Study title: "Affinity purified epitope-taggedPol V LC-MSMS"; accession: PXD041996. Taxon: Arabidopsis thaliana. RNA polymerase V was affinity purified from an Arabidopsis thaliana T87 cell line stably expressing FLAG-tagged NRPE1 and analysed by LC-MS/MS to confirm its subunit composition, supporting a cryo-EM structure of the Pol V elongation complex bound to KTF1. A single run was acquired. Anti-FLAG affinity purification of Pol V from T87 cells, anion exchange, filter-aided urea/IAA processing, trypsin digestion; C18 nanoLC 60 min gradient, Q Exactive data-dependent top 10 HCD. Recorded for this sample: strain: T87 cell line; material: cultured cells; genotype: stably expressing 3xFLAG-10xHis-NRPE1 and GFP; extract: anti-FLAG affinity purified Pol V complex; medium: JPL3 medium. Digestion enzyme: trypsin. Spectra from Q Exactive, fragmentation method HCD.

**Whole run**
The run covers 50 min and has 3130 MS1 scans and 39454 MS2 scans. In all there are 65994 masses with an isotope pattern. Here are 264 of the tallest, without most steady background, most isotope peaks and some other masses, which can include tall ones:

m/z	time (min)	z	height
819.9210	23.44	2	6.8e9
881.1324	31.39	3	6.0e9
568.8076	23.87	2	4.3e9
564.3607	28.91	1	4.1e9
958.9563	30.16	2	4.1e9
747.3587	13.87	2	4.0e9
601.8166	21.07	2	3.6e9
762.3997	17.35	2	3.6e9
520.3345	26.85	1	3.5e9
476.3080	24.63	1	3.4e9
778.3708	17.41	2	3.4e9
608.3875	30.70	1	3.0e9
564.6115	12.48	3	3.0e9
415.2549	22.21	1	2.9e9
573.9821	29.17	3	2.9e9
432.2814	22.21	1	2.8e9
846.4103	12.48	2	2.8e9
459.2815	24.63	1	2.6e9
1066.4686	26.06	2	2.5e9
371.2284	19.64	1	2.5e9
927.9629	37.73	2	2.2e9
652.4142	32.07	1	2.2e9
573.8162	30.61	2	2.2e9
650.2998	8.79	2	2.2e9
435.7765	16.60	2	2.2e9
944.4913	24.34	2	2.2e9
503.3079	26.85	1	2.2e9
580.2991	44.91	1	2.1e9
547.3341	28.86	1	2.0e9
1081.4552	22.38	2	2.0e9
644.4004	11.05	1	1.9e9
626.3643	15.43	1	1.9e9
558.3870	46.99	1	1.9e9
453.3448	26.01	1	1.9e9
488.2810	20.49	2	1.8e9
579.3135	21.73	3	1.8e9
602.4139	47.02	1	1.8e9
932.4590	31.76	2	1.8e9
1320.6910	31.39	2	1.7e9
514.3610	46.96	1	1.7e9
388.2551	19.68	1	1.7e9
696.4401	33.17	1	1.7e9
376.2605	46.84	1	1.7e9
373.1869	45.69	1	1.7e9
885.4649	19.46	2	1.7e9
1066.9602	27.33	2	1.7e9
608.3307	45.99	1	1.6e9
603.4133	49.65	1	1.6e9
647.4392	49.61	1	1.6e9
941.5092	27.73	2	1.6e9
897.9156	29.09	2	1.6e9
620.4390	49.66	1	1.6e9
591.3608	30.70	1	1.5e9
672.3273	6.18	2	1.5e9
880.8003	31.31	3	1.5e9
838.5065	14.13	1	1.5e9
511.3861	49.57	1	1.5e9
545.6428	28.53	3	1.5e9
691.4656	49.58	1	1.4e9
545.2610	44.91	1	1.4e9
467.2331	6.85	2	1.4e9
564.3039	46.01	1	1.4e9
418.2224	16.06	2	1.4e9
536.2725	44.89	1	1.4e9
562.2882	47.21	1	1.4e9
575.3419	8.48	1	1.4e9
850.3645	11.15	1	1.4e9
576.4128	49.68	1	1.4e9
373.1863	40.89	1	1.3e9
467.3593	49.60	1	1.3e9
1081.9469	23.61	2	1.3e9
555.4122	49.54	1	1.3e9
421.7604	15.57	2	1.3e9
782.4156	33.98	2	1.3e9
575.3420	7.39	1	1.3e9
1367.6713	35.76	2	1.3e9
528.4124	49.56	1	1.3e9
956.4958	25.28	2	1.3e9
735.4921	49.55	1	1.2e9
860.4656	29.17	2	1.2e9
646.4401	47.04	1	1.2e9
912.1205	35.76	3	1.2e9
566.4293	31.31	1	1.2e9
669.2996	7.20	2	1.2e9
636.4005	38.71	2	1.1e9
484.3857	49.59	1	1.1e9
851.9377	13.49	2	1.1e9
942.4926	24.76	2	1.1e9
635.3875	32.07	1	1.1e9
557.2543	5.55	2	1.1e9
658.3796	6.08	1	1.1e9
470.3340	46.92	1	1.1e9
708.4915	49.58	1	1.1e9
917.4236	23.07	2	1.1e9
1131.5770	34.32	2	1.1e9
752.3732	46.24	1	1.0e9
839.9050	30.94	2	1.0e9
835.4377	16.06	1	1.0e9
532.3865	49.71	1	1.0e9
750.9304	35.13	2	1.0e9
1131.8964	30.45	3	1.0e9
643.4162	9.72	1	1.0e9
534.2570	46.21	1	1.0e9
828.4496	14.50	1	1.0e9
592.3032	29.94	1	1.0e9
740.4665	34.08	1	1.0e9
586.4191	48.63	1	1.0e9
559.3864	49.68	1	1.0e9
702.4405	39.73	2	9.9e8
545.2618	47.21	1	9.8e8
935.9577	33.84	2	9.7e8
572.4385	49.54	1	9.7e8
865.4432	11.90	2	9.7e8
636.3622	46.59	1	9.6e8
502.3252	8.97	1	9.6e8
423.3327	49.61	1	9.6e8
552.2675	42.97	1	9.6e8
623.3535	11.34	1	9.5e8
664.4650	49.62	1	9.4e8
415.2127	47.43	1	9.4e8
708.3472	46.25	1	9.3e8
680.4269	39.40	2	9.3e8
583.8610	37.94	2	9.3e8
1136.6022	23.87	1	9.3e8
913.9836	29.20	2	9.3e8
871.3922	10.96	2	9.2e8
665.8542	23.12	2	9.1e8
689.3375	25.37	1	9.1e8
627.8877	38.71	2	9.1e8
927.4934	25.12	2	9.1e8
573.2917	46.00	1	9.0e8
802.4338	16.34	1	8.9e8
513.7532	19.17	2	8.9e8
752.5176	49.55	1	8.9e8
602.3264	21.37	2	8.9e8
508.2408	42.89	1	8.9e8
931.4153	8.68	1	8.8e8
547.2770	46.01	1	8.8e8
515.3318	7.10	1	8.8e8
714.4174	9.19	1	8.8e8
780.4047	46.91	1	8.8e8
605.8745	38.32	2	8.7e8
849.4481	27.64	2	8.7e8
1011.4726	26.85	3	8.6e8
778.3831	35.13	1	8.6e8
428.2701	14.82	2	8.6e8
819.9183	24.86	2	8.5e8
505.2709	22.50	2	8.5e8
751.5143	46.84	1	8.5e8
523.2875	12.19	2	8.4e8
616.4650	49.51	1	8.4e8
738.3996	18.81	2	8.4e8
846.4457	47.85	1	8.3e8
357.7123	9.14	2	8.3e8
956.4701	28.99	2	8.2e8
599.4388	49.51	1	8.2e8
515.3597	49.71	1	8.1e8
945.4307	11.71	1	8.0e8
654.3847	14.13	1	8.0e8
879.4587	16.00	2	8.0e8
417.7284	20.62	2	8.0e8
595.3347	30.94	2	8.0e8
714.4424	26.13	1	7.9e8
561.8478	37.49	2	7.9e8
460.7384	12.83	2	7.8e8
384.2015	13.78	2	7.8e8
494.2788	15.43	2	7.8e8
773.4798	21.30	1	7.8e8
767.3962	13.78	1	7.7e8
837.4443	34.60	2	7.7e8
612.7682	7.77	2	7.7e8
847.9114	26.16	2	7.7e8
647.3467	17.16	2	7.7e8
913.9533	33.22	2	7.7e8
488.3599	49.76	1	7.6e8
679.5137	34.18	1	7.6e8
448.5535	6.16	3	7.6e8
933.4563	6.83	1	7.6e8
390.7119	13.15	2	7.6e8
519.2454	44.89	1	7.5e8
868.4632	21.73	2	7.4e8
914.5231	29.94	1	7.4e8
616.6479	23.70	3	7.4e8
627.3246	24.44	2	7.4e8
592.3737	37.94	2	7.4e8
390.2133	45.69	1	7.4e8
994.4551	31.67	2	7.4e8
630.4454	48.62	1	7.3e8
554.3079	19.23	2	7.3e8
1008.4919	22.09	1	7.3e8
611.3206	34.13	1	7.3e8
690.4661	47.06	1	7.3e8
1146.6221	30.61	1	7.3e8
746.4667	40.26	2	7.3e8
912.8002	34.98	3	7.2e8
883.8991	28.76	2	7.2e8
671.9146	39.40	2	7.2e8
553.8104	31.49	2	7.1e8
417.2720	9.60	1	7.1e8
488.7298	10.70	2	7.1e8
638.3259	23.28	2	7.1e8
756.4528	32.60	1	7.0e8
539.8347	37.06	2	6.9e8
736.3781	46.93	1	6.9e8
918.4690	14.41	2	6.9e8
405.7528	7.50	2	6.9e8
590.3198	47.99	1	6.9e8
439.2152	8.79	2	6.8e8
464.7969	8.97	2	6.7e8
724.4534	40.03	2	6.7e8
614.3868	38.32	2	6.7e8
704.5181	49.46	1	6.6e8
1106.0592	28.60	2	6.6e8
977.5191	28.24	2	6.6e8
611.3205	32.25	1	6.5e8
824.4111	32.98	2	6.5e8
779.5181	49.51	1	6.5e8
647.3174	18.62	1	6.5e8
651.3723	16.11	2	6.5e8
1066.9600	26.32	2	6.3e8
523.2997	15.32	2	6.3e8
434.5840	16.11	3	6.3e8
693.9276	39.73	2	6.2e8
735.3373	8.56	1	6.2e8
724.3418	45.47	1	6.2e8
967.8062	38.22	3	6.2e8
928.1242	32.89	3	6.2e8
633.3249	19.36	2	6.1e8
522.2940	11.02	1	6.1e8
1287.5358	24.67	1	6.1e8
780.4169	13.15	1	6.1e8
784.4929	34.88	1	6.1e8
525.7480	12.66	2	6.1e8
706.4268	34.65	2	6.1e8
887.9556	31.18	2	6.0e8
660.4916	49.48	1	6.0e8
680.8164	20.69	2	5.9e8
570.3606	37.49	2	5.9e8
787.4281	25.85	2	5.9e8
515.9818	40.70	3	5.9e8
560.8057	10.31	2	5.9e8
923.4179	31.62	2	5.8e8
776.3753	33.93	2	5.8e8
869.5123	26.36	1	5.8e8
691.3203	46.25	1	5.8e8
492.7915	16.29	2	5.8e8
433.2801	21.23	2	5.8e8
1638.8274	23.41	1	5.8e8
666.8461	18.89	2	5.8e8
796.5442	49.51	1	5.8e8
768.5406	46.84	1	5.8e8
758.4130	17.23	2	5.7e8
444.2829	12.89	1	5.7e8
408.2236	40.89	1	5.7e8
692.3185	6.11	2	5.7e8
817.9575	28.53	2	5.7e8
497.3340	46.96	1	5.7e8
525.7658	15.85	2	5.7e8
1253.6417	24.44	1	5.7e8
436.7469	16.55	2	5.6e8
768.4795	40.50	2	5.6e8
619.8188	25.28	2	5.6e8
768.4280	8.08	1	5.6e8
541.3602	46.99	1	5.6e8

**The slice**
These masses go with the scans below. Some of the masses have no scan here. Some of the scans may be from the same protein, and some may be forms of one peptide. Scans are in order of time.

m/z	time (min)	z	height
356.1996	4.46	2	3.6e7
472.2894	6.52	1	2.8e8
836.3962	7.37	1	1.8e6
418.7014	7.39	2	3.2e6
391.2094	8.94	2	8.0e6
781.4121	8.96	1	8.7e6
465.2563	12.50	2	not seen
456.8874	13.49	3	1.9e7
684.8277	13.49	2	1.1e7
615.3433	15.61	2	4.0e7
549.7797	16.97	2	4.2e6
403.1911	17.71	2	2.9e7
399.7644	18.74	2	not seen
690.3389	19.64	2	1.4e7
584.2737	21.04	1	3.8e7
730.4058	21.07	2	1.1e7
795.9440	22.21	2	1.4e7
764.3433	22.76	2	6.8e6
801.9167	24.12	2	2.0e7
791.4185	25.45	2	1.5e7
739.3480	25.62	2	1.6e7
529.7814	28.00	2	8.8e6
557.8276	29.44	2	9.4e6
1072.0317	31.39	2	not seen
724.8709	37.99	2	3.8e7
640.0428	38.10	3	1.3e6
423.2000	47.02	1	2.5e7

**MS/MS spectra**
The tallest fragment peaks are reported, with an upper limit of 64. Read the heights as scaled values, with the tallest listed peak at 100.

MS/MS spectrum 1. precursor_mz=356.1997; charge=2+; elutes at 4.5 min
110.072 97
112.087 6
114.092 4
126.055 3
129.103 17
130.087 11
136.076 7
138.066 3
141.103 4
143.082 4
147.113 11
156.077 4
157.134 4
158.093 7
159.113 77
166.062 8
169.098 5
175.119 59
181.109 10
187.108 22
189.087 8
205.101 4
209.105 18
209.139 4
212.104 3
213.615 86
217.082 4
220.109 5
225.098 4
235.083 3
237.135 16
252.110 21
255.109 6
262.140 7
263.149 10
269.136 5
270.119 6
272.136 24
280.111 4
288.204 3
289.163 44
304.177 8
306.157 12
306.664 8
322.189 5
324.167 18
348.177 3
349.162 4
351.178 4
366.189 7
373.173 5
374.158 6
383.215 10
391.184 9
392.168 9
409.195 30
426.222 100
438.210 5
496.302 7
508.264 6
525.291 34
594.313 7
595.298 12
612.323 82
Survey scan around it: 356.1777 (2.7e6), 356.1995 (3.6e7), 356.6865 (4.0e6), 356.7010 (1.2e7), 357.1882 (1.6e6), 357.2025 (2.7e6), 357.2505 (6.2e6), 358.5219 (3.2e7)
Identified fragments: -
Top candidate: no peptide assigned

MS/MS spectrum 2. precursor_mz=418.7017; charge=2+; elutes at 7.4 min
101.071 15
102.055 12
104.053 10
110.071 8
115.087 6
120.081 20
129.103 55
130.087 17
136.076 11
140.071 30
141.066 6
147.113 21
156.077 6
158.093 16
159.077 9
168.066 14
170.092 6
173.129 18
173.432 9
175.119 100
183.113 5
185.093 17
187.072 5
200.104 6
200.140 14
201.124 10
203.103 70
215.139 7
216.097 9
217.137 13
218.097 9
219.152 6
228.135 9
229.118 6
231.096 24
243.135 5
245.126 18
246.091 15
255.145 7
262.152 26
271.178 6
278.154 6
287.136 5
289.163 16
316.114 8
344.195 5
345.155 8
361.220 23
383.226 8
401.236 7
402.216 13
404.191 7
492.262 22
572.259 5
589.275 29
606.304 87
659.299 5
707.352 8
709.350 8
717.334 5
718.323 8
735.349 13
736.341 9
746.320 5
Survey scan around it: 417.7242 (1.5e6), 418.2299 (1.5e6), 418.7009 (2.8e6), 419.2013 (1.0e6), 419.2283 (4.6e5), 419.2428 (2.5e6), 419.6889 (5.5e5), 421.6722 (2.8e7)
Identified fragments:
175.119 y1+
262.152 y2+
361.220 y3+
492.262 y4+
606.304 y5+
735.349 y6+
231.096 b2+
158.093 y1-NH3+
245.126 y2-NH3+
344.195 y3-NH3+
589.275 y5-NH3+
717.334 y6-H2O+
718.323 y6-NH3+
203.103 a2+
218.097 NM-CO internal
246.091 NM internal
102.055 E immonium
104.053 M immonium
Top candidate: TENMVSR
Confidence: 99%
Also possible: -
From: Cyanate hydratase (CYN, O22683)

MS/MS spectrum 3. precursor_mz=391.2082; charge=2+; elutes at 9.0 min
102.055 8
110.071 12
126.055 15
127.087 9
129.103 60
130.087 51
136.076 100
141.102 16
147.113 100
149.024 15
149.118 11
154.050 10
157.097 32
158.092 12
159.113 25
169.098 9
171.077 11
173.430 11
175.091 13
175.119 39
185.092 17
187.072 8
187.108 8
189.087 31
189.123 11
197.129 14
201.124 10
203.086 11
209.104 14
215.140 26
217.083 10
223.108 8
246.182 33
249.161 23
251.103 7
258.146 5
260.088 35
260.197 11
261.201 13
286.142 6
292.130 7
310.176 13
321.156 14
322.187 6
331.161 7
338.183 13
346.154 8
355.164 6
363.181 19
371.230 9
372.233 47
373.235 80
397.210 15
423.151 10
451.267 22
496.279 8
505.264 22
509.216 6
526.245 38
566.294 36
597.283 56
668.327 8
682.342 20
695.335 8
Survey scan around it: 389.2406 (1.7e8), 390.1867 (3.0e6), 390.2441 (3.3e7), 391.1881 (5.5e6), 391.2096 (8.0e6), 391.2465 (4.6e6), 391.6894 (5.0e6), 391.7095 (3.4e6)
Identified fragments:
147.113 y1+
310.176 y2+
397.210 y3+
496.279 y4+
682.342 y6+
157.097 b2+
286.142 b3+
130.087 y1-NH3+
129.103 a2+
258.146 a3+
102.055 E immonium
136.076 Y immonium
Top candidate: VGEVSYK
Confidence: 99%
Also possible: -
From: REF/SRPP-like protein At1g67360 (At1g67360, Q9FYF7)

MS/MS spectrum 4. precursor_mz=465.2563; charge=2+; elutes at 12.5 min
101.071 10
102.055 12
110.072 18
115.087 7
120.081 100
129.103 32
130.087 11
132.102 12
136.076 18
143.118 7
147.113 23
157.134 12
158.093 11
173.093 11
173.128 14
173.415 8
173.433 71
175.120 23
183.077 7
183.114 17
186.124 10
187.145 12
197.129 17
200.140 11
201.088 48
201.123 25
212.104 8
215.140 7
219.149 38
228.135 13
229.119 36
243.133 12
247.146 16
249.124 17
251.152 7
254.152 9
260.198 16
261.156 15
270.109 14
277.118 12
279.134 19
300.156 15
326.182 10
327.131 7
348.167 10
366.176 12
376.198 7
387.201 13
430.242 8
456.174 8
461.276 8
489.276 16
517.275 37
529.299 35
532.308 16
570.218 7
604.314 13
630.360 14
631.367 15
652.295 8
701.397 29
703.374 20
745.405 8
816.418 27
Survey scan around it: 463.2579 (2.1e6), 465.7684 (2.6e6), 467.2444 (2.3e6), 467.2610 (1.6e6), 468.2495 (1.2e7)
Identified fragments:
175.120 y1+
430.242 y4+
517.275 y5+
630.360 y6+
701.397 y7+
816.418 y8+
229.119 b2+
300.156 b3+
158.093 y1-NH3+
326.182 y3-NH3+
201.123 a2+
Top candidate: IDALSSPAR
Confidence: 99%
Also possible: -
From: Retinoblastoma-related protein 1 (RBR1, Q9LKZ3)

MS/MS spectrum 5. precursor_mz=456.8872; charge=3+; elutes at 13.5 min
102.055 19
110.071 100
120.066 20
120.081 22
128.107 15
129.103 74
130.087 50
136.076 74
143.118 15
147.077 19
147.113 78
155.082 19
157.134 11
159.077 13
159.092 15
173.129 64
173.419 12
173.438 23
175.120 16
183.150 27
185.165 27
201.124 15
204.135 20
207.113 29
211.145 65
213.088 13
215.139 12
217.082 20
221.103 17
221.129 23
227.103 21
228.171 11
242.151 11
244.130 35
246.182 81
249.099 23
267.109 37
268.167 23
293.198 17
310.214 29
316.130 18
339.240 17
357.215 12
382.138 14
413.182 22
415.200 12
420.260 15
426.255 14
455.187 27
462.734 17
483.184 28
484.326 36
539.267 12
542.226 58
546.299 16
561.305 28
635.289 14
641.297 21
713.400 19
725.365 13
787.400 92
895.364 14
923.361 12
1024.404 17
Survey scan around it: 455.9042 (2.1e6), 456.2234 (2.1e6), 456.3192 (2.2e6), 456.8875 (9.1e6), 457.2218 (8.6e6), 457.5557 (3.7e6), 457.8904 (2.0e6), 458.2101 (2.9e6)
Identified fragments:
147.113 y1+
246.182 y2+
561.305 y4+
787.400 y6+
462.734 y7++
635.289 y10++
201.124 b2+
129.103 y1-H2O+
130.087 y1-NH3+
228.171 y2-H2O+
357.215 y3-H2O+
173.129 a2+
382.138 DEH internal
413.182 PEW internal
415.200 WEV internal
483.184 TDEH internal
542.226 PEWE internal
641.297 PEWEV internal
102.055 E immonium
110.071 H immonium
159.092 W immonium
Top candidate: VTDEHPEWEVK
Confidence: 99%
Also possible: -
From: 26S proteasome non-ATPase regulatory subunit 8 homolog A (RPN12A, Q9SGW3)

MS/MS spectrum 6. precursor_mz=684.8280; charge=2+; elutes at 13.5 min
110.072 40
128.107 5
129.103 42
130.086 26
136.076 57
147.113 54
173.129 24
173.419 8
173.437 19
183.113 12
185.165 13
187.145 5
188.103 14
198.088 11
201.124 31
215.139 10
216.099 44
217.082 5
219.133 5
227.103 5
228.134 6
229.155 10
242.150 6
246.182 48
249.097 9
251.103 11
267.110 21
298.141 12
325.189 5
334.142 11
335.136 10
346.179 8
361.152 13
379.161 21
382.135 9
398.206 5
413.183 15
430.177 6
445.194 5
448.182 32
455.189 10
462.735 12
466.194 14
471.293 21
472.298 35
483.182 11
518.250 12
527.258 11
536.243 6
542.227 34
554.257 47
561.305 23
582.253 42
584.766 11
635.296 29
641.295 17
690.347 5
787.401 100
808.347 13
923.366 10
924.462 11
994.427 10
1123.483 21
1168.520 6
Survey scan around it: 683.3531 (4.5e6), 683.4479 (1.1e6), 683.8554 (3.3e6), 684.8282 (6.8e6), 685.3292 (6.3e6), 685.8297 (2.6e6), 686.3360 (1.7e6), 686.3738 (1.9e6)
Same neutral mass as scan 5, at another charge and at about the same time. Recurring here: scan 5's b2+, y1+, y2+, y4+, y6+, y7++ and y10++.
Identified fragments:
147.113 y1+
246.182 y2+
561.305 y4+
690.347 y5+
787.401 y6+
924.462 y7+
462.735 y7++
527.258 y8++
1168.520 y9+
584.766 y9++
635.296 y10++
201.124 b2+
445.194 b4+
582.253 b5+
808.347 b7+
994.427 b8+
1123.483 b9+
129.103 y1-H2O+
130.086 y1-NH3+
229.155 y2-NH3+
518.250 y8-H2O++
183.113 b2-H2O+
298.141 b3-H2O+
173.129 a2+
554.257 a5+
217.082 TD internal
227.103 PE internal
249.097 EH-H2O internal
267.110 EH internal
382.135 DEH internal
413.183 PEW internal
483.182 TDEH internal
542.227 PEWE internal
641.295 PEWEV internal
110.072 H immonium
Top candidate: VTDEHPEWEVK
Confidence: 99%
Also possible: -
From: 26S proteasome non-ATPase regulatory subunit 8 homolog A (RPN12A, Q9SGW3)

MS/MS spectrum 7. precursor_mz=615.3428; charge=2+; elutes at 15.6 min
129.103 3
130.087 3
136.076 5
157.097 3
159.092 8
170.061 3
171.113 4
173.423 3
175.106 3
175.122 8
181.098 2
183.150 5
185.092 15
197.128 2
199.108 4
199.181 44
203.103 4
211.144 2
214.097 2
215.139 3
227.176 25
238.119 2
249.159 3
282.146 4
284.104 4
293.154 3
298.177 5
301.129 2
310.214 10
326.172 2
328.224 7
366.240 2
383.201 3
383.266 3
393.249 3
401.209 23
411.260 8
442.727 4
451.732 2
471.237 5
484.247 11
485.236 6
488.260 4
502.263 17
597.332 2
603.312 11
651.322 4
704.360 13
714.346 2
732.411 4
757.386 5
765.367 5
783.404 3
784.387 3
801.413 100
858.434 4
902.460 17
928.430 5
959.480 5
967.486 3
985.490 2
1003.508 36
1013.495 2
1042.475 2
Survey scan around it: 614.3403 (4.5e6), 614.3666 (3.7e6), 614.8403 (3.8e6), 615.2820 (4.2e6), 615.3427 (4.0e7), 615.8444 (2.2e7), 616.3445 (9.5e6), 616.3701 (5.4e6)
Identified fragments:
175.122 y1+
502.263 y4+
603.312 y5+
704.360 y6+
801.413 y7+
401.209 y7++
902.460 y8+
451.732 y8++
1003.508 y9+
227.176 b2+
328.224 b3+
485.236 y4-NH3+
293.154 y5-H2O++
783.404 y7-H2O+
784.387 y7-NH3+
442.727 y8-H2O++
985.490 y9-H2O+
310.214 b3-H2O+
411.260 b4-H2O+
199.181 a2+
171.113 TP-CO internal
175.106 TT-CO internal
181.098 TP-H2O internal
185.092 TT-H2O internal
197.128 LT-H2O internal
199.108 TP internal
203.103 TT internal
215.139 LT internal
Top candidate: LLTTPTTPTER
Confidence: 99%
Also possible: -
From: Tryptophan synthase alpha chain, chloroplastic (TSA1, Q42529)

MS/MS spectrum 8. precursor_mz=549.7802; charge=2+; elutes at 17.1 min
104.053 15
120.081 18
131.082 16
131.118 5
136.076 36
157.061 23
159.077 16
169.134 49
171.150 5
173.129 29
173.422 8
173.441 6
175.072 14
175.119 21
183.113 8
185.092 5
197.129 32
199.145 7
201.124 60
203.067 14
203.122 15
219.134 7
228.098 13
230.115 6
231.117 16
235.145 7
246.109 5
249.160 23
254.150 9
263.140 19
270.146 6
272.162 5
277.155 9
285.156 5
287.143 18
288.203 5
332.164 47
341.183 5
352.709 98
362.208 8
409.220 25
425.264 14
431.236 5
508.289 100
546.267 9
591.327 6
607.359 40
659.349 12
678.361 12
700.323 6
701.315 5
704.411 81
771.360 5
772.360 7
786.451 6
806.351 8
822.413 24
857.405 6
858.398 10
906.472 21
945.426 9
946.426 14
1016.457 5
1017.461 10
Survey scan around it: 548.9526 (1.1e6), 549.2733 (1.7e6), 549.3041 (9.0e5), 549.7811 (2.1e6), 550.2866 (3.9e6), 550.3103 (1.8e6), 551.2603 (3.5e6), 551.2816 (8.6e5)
Identified fragments:
175.119 y1+
546.267 y4+
659.349 y5+
822.413 y6+
277.155 b2+
249.160 a2+
136.076 Y immonium
Top candidate: YLYLQENR
Confidence: 55%
Also possible: -
From: Leucine-rich repeat (LRR) family protein (MFB13.23, F4K217), if the peptide is right

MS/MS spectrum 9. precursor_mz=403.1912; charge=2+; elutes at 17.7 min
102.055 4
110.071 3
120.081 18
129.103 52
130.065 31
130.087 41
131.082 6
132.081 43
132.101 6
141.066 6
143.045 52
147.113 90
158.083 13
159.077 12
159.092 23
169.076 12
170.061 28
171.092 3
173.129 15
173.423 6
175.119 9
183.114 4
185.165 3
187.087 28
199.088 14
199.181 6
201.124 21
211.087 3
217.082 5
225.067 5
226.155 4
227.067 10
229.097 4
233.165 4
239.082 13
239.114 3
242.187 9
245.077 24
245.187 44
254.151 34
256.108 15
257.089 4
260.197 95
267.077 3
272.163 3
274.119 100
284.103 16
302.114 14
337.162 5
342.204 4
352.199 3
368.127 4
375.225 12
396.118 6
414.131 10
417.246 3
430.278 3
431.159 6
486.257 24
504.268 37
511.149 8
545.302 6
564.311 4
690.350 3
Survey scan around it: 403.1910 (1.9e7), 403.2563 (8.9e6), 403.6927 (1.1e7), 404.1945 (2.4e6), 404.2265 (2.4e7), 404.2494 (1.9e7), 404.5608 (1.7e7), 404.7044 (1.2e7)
Identified fragments: -
Top candidate: unassigned

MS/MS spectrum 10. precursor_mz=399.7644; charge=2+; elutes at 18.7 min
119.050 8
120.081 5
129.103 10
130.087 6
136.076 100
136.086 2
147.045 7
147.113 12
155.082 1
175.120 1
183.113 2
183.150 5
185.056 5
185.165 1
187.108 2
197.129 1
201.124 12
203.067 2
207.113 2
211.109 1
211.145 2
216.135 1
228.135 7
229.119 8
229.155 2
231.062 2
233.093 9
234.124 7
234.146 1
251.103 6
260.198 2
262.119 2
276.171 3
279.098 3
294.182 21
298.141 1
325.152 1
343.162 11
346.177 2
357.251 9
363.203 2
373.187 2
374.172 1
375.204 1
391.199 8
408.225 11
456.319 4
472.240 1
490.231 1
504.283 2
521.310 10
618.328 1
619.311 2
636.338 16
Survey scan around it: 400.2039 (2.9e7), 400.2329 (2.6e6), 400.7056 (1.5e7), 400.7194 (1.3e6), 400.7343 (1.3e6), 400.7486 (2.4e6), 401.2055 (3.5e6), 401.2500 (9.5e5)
Identified fragments: -
Top candidate: no confident match

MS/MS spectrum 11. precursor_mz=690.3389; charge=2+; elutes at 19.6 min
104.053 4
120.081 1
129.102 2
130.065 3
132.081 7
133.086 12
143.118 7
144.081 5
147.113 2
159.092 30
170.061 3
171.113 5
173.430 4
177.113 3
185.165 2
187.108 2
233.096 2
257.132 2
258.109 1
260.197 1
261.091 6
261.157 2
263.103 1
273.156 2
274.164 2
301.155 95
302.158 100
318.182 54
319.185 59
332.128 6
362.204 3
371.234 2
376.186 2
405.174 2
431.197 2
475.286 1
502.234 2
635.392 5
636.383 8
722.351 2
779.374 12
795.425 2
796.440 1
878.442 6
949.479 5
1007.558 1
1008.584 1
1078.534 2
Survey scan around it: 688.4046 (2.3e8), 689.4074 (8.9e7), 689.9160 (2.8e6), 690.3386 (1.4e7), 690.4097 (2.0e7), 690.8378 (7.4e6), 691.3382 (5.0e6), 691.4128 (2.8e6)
Identified fragments:
147.113 y1+
261.157 y2+
362.204 y3+
475.286 y4+
722.351 y6+
779.374 y7+
878.442 y8+
949.479 y9+
171.113 b2+
431.197 b4+
502.234 b5+
129.102 y1-H2O+
143.118 a2+
332.128 MEA internal
104.053 M immonium
Top candidate: AVMEAVGSC(+57.02)LTNK
Confidence: 99%
Also possible: -
From: Serine hydroxymethyltransferase 3, chloroplastic (SHM3, Q94JQ3)

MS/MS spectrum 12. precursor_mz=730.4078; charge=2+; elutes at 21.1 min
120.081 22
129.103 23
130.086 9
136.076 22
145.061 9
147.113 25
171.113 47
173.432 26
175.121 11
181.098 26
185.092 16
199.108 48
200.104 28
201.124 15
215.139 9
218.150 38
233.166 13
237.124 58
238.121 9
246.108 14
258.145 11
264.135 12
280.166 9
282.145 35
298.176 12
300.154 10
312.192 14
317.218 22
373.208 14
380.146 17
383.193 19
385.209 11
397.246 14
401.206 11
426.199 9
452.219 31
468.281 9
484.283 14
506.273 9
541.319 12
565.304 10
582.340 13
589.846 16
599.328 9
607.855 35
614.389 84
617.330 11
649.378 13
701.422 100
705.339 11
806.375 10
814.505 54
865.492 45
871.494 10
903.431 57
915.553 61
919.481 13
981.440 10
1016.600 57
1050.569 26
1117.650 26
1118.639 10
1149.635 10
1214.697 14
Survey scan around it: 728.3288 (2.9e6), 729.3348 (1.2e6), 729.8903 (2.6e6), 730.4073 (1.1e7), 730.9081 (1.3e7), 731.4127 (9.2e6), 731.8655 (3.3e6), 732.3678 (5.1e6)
Identified fragments:
147.113 y1+
218.150 y2+
317.218 y3+
614.389 y6+
701.422 y7+
814.505 y8+
915.553 y9+
1016.600 y10+
1117.650 y11+
1214.697 y12+
607.855 y12++
145.061 b2+
246.108 b3+
129.103 y1-H2O+
130.086 y1-NH3+
201.124 y2-NH3+
649.378 y13-H2O++
426.199 b5-H2O+
280.166 LSP-H2O internal
282.145 TPT-H2O internal
298.176 LSP internal
300.154 TPT internal
385.209 LSPS internal
397.246 PSLV internal
401.206 TPTT internal
468.281 PSLVA internal
Top candidate: SGTPTTTLSPSLVAK
Confidence: 99%
Also possible: -
From: Protein TIC 22, chloroplastic (TIC22, Q9SZB2)

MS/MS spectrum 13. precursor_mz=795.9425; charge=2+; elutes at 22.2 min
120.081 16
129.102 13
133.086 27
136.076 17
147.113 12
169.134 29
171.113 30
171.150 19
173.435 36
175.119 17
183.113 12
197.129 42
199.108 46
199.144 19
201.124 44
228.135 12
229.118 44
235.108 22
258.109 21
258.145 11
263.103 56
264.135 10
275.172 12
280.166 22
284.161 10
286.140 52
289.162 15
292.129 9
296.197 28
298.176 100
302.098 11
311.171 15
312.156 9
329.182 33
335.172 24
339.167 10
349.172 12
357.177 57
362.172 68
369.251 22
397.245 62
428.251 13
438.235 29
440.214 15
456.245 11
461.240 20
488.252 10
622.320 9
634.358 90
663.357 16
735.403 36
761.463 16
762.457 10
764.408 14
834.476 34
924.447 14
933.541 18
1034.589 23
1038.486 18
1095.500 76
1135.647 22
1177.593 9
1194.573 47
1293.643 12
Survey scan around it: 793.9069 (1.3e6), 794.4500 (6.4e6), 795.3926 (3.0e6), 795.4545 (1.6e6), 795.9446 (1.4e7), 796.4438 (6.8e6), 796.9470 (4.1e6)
Identified fragments:
147.113 y1+
275.172 y2+
438.235 y3+
634.358 y5+
735.403 y6+
834.476 y7+
933.541 y8+
1034.589 y9+
1135.647 y10+
229.118 b2+
286.140 b3+
357.177 b4+
456.245 b5+
129.102 y1-H2O+
339.167 b4-H2O+
201.124 a2+
258.145 a3+
329.182 a4+
428.251 a5+
228.135 GAV internal
258.109 EGA internal
280.166 VTP-H2O internal
298.176 VTP internal
397.245 VVTP internal
461.240 TPVY internal
488.252 PVYQ internal
136.076 Y immonium
Top candidate: VEGAVTTVVTPVYQK
Confidence: 99%
Also possible: -
From: REF/SRPP-like protein At1g67360 (At1g67360, Q9FYF7)

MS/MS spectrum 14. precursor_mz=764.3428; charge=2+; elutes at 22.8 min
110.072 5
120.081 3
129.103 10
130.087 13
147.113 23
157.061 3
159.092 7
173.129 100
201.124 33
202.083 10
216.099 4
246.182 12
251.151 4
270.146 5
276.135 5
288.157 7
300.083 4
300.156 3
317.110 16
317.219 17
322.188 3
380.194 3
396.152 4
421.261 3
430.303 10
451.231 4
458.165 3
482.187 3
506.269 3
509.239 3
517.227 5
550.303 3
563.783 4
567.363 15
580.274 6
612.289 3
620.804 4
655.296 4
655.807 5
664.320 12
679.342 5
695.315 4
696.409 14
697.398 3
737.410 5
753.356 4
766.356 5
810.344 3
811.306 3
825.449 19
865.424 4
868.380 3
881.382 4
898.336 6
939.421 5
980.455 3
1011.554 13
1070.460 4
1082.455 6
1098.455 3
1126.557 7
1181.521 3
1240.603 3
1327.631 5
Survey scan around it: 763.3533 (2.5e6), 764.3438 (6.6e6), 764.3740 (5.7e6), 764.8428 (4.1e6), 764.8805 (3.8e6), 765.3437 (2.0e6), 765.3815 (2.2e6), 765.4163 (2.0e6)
Identified fragments:
753.356 y6+
868.380 y7+
939.421 y8+
1070.460 y9+
201.124 b2+
173.129 a2+
Top candidate: SIQEMADEASQYR
Confidence: 90%
Also possible: -
From: Bifunctional bis(5'-adenosyl)-triphosphatase/adenylylsulfatase FHIT (FHIT, F4KEV7)

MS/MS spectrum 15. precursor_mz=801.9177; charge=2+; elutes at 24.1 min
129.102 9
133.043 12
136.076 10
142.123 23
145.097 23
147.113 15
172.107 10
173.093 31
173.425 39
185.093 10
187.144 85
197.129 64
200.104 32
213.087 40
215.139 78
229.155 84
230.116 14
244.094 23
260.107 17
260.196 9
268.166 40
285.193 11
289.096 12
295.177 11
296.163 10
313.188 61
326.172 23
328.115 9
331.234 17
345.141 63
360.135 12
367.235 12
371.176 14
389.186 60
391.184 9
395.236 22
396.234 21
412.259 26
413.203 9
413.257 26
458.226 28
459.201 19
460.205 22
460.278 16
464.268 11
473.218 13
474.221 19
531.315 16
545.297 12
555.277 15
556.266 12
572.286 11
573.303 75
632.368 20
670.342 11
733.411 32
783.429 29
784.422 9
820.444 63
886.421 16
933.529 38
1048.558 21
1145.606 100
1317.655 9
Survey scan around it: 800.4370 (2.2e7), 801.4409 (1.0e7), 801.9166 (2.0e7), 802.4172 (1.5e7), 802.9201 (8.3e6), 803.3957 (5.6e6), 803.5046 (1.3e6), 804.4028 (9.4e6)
Identified fragments:
147.113 y1+
260.196 y2+
331.234 y3+
460.278 y4+
531.315 y5+
632.368 y6+
733.411 y7+
820.444 y8+
933.529 y9+
1048.558 y10+
1145.606 y11+
573.303 y11++
1317.655 y13+
215.139 b2+
458.226 b5+
555.277 b6+
129.102 y1-H2O+
197.129 b2-H2O+
268.166 b3-H2O+
187.144 a2+
145.097 TA-CO internal
173.093 TA internal
185.093 DP-CO internal
213.087 DP internal
230.116 TAG internal
244.094 AGD internal
326.172 PDL internal
328.115 DPD internal
345.141 TAGD internal
413.203 PDLS internal
Top candidate: ITAGDPDLSTTAEALK
Confidence: 99%
Also possible: -
From: Tryptophan synthase alpha chain, chloroplastic (TSA1, Q42529)

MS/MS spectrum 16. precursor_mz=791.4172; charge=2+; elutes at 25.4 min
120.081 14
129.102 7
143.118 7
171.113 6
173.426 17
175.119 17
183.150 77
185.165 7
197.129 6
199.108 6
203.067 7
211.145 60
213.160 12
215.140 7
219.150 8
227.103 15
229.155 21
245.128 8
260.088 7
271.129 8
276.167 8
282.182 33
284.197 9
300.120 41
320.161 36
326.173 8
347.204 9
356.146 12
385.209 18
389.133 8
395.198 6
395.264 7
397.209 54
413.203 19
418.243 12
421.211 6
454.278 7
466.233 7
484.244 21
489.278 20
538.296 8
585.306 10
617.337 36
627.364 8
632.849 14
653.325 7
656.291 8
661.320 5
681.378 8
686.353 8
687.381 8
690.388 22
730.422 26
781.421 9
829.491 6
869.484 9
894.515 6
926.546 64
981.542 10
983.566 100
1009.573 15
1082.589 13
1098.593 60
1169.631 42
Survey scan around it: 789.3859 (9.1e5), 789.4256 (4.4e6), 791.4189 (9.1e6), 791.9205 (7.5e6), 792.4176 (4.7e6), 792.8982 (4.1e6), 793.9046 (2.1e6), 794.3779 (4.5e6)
Identified fragments:
175.119 y1+
276.167 y2+
347.204 y3+
418.243 y4+
489.278 y5+
617.337 y6+
730.422 y7+
829.491 y8+
926.546 y9+
983.566 y10+
1098.593 y11+
1169.631 y12+
690.388 y14++
203.067 b2+
300.120 b3+
413.203 b4+
484.244 b5+
656.291 b7+
681.378 y14-H2O++
395.198 b4-H2O+
466.233 b5-H2O+
385.209 a4+
183.150 PL-CO internal
185.165 VI-CO internal
197.129 PV internal
211.145 PL internal
213.160 VI internal
282.182 PLA internal
326.173 DPL internal
397.209 DPLA internal
Top candidate: SDPLADGPVIQAAATR
Confidence: 99%
Also possible: -
From: Tryptophan synthase alpha chain, chloroplastic (TSA1, Q42529)

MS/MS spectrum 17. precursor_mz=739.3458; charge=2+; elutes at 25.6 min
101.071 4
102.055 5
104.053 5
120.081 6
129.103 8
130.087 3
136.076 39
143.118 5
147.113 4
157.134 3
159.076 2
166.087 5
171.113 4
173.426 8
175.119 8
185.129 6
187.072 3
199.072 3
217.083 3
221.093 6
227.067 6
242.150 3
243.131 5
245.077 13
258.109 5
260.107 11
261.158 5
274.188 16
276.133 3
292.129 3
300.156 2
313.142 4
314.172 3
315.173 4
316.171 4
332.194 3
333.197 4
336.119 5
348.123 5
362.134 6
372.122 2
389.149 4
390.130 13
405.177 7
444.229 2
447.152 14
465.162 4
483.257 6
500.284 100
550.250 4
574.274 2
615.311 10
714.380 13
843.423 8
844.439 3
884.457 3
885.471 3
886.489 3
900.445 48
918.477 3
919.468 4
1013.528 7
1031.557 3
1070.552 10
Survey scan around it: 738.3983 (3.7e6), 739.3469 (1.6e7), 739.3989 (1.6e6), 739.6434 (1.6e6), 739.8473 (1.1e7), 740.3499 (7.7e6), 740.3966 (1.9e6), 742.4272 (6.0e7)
Identified fragments:
175.119 y1+
274.188 y2+
500.284 y4+
615.311 y5+
714.380 y6+
843.423 y7+
900.445 y8+
1013.528 y9+
1070.552 y10+
245.077 b2+
465.162 b4+
483.257 y4-NH3+
227.067 b2-H2O+
390.130 b3-H2O+
447.152 b4-H2O+
102.055 a1+
217.083 a2+
143.118 GL-CO internal
159.076 GE-CO internal
171.113 GL internal
187.072 GE internal
221.093 YG internal
300.156 LGE internal
336.119 DYG internal
136.076 Y immonium
Top candidate: EDYGLGEVDPEVR
Confidence: 99%
Also possible: -
From: Serine hydroxymethyltransferase 3, chloroplastic (SHM3, Q94JQ3)

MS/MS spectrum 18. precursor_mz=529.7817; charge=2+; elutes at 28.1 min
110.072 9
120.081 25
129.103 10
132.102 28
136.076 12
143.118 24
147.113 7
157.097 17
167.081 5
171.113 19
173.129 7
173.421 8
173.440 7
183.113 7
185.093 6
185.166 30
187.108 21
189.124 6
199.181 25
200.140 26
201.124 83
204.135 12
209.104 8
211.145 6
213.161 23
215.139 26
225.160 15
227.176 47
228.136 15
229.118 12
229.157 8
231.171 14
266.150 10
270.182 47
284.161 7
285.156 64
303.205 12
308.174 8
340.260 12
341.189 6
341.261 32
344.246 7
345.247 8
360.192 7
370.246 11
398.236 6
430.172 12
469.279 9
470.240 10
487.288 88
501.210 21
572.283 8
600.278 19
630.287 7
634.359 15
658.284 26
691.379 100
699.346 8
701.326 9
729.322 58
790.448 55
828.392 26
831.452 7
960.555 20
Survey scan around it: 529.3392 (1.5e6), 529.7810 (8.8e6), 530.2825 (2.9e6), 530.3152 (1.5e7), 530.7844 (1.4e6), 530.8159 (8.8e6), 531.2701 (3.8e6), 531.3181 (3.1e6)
Identified fragments:
132.102 y1+
231.171 y2+
229.118 b2+
658.284 b5+
729.322 b6+
828.392 b7+
213.161 y2-H2O+
201.124 a2+
630.287 a5+
701.326 a6+
270.182 AVV internal
308.174 HAV internal
430.172 YEH internal
501.210 YEHA internal
110.072 H immonium
136.076 Y immonium
Top candidate: DIYEHAVVL
Confidence: 98%
Also possible: -
From: 26S proteasome non-ATPase regulatory subunit 8 homolog A (RPN12A, Q9SGW3)

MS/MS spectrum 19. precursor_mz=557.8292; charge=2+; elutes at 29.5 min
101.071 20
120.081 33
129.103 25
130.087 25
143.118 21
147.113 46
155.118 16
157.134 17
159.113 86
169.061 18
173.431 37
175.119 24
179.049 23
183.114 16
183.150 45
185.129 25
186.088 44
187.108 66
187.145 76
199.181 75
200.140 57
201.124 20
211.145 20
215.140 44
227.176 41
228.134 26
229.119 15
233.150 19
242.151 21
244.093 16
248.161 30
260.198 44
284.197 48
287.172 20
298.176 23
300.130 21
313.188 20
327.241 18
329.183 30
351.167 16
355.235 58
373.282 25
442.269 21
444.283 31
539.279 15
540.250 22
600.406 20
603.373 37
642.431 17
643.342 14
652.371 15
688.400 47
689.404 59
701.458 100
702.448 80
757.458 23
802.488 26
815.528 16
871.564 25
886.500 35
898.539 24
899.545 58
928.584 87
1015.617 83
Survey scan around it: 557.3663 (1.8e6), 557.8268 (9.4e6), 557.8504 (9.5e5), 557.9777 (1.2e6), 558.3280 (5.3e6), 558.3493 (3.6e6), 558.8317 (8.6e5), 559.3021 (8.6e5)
Identified fragments:
147.113 y1+
260.198 y2+
373.282 y3+
603.373 y5+
702.448 y6+
815.528 y7+
186.088 b2+
300.130 b3+
129.103 y1-H2O+
130.087 y1-NH3+
169.061 b2-NH3+
Top candidate: ANNLVETILK
Confidence: 99%
Also possible: -
From: Retinoblastoma-related protein 1 (RBR1, Q9LKZ3)

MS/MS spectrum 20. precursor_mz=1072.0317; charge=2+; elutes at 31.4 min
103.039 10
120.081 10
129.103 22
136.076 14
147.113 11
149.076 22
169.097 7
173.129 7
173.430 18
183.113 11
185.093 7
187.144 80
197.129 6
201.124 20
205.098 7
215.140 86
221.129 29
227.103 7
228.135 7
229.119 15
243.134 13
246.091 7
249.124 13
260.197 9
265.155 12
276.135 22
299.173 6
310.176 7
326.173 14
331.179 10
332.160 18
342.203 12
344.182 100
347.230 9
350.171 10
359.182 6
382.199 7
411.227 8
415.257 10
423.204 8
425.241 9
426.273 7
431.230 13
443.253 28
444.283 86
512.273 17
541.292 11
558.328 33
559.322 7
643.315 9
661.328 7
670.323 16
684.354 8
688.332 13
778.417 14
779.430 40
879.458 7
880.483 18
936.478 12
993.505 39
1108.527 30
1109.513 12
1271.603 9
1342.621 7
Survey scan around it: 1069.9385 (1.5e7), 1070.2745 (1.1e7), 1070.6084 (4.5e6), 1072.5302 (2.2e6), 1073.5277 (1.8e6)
Identified fragments: -
Top candidate: no reliable match

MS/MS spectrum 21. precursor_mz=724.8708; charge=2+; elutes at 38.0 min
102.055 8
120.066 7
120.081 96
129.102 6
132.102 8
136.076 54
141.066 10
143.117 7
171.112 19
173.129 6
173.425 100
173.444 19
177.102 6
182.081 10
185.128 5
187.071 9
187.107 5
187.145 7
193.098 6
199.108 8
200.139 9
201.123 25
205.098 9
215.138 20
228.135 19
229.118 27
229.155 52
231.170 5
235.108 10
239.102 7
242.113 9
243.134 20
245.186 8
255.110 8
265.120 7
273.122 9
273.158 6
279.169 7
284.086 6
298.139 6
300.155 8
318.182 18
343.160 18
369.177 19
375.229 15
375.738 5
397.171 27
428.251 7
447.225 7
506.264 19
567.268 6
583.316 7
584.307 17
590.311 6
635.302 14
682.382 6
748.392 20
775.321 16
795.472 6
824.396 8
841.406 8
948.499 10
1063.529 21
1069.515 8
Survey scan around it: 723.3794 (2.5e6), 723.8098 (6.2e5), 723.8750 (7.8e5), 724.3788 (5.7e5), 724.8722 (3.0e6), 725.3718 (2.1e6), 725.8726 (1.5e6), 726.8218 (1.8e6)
Identified fragments:
375.229 y3+
506.264 y4+
635.302 y5+
748.392 y6+
948.499 y8+
1063.529 y9+
273.122 b3+
129.102 y1-H2O+
141.066 b2-H2O+
255.110 b3-H2O+
369.177 b4-NH3+
102.055 E immonium
Top candidate: GTNLDSILEMLDK
Confidence: 99%
Also possible: -
From: Tryptophan synthase alpha chain, chloroplastic (TSA1, Q42529)

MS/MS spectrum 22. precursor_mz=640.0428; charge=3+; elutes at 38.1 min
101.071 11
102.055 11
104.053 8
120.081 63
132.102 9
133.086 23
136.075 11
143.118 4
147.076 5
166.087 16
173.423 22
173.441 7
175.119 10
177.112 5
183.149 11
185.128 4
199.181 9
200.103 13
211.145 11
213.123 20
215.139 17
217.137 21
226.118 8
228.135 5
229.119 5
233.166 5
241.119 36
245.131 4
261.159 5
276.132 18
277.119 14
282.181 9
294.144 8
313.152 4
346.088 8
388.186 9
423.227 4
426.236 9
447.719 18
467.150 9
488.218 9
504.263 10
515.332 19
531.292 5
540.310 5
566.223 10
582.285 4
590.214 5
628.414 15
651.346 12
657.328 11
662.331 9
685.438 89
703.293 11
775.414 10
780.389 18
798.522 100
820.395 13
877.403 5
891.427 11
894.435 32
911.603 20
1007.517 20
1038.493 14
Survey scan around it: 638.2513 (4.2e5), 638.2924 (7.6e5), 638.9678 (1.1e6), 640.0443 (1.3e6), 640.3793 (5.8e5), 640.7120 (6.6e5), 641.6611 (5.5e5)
Identified fragments:
175.119 y1+
515.332 y4+
628.414 y5+
685.438 y6+
798.522 y7+
911.603 y8+
211.145 b2+
426.236 b4+
651.346 b6+
780.389 b7+
894.435 b8+
1007.517 b9+
877.403 b8-NH3+
183.149 a2+
313.152 PQS internal
582.285 PQENL internal
101.071 Q immonium
102.055 E immonium
Top candidate: IPQSPQENLILGLNLLR
Confidence: 99%
Also possible: -
From: 26S proteasome non-ATPase regulatory subunit 8 homolog A (RPN12A, Q9SGW3)

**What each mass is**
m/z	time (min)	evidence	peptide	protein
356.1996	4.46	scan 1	unknown	-
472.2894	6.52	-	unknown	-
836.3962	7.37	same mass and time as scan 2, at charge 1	TENMVSR	CYN
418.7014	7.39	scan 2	TENMVSR	CYN
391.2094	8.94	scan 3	VGEVSYK	At1g67360
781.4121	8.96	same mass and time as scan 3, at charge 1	VGEVSYK	At1g67360
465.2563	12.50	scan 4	IDALSSPAR	RBR1
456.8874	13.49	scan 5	VTDEHPEWEVK	RPN12A
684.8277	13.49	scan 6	VTDEHPEWEVK	RPN12A
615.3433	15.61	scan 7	LLTTPTTPTER	TSA1
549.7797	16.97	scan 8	YLYLQENR (uncertain)	MFB13.23, if the peptide is right
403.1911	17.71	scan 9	unknown	-
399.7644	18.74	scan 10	unknown	-
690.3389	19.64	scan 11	AVMEAVGSC(+57.02)LTNK	SHM3
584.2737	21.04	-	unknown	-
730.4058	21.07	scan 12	SGTPTTTLSPSLVAK	TIC22
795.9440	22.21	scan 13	VEGAVTTVVTPVYQK	At1g67360
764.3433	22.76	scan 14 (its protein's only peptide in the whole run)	SIQEMADEASQYR	FHIT (rests on one peptide)
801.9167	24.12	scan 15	ITAGDPDLSTTAEALK	TSA1
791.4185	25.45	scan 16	SDPLADGPVIQAAATR	TSA1
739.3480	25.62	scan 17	EDYGLGEVDPEVR	SHM3
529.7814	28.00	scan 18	DIYEHAVVL	RPN12A
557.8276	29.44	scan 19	ANNLVETILK	RBR1
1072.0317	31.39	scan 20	unknown	-
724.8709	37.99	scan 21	GTNLDSILEMLDK	TSA1
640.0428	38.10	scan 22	IPQSPQENLILGLNLLR	RPN12A
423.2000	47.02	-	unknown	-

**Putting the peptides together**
- Scans 3 and 13: 2 peptides of REF/SRPP-like protein At1g67360 (At1g67360, Q9FYF7). These scans cover residues 51-65 and 81-87 of its 240 residues.
- Scans 4 and 19: 2 peptides of Retinoblastoma-related protein 1 (RBR1, Q9LKZ3). These scans cover residues 277-286 and 370-378 of its 1013 residues.
- Scans 5, 6, 18 and 22: 3 peptides of 26S proteasome non-ATPase regulatory subunit 8 homolog A (RPN12A, Q9SGW3). These scans cover residues 63-71, 99-115 and 219-229 of its 267 residues.
- Scans 7, 15, 16 and 21: 4 peptides of Tryptophan synthase alpha chain, chloroplastic (TSA1, Q42529). These scans cover residues 70-85, 102-117, 122-134 and 198-208 of its 312 residues.
- Scans 11 and 17: 2 peptides of Serine hydroxymethyltransferase 3, chloroplastic (SHM3, Q94JQ3). These scans cover residues 79-91 and 117-129 of its 529 residues.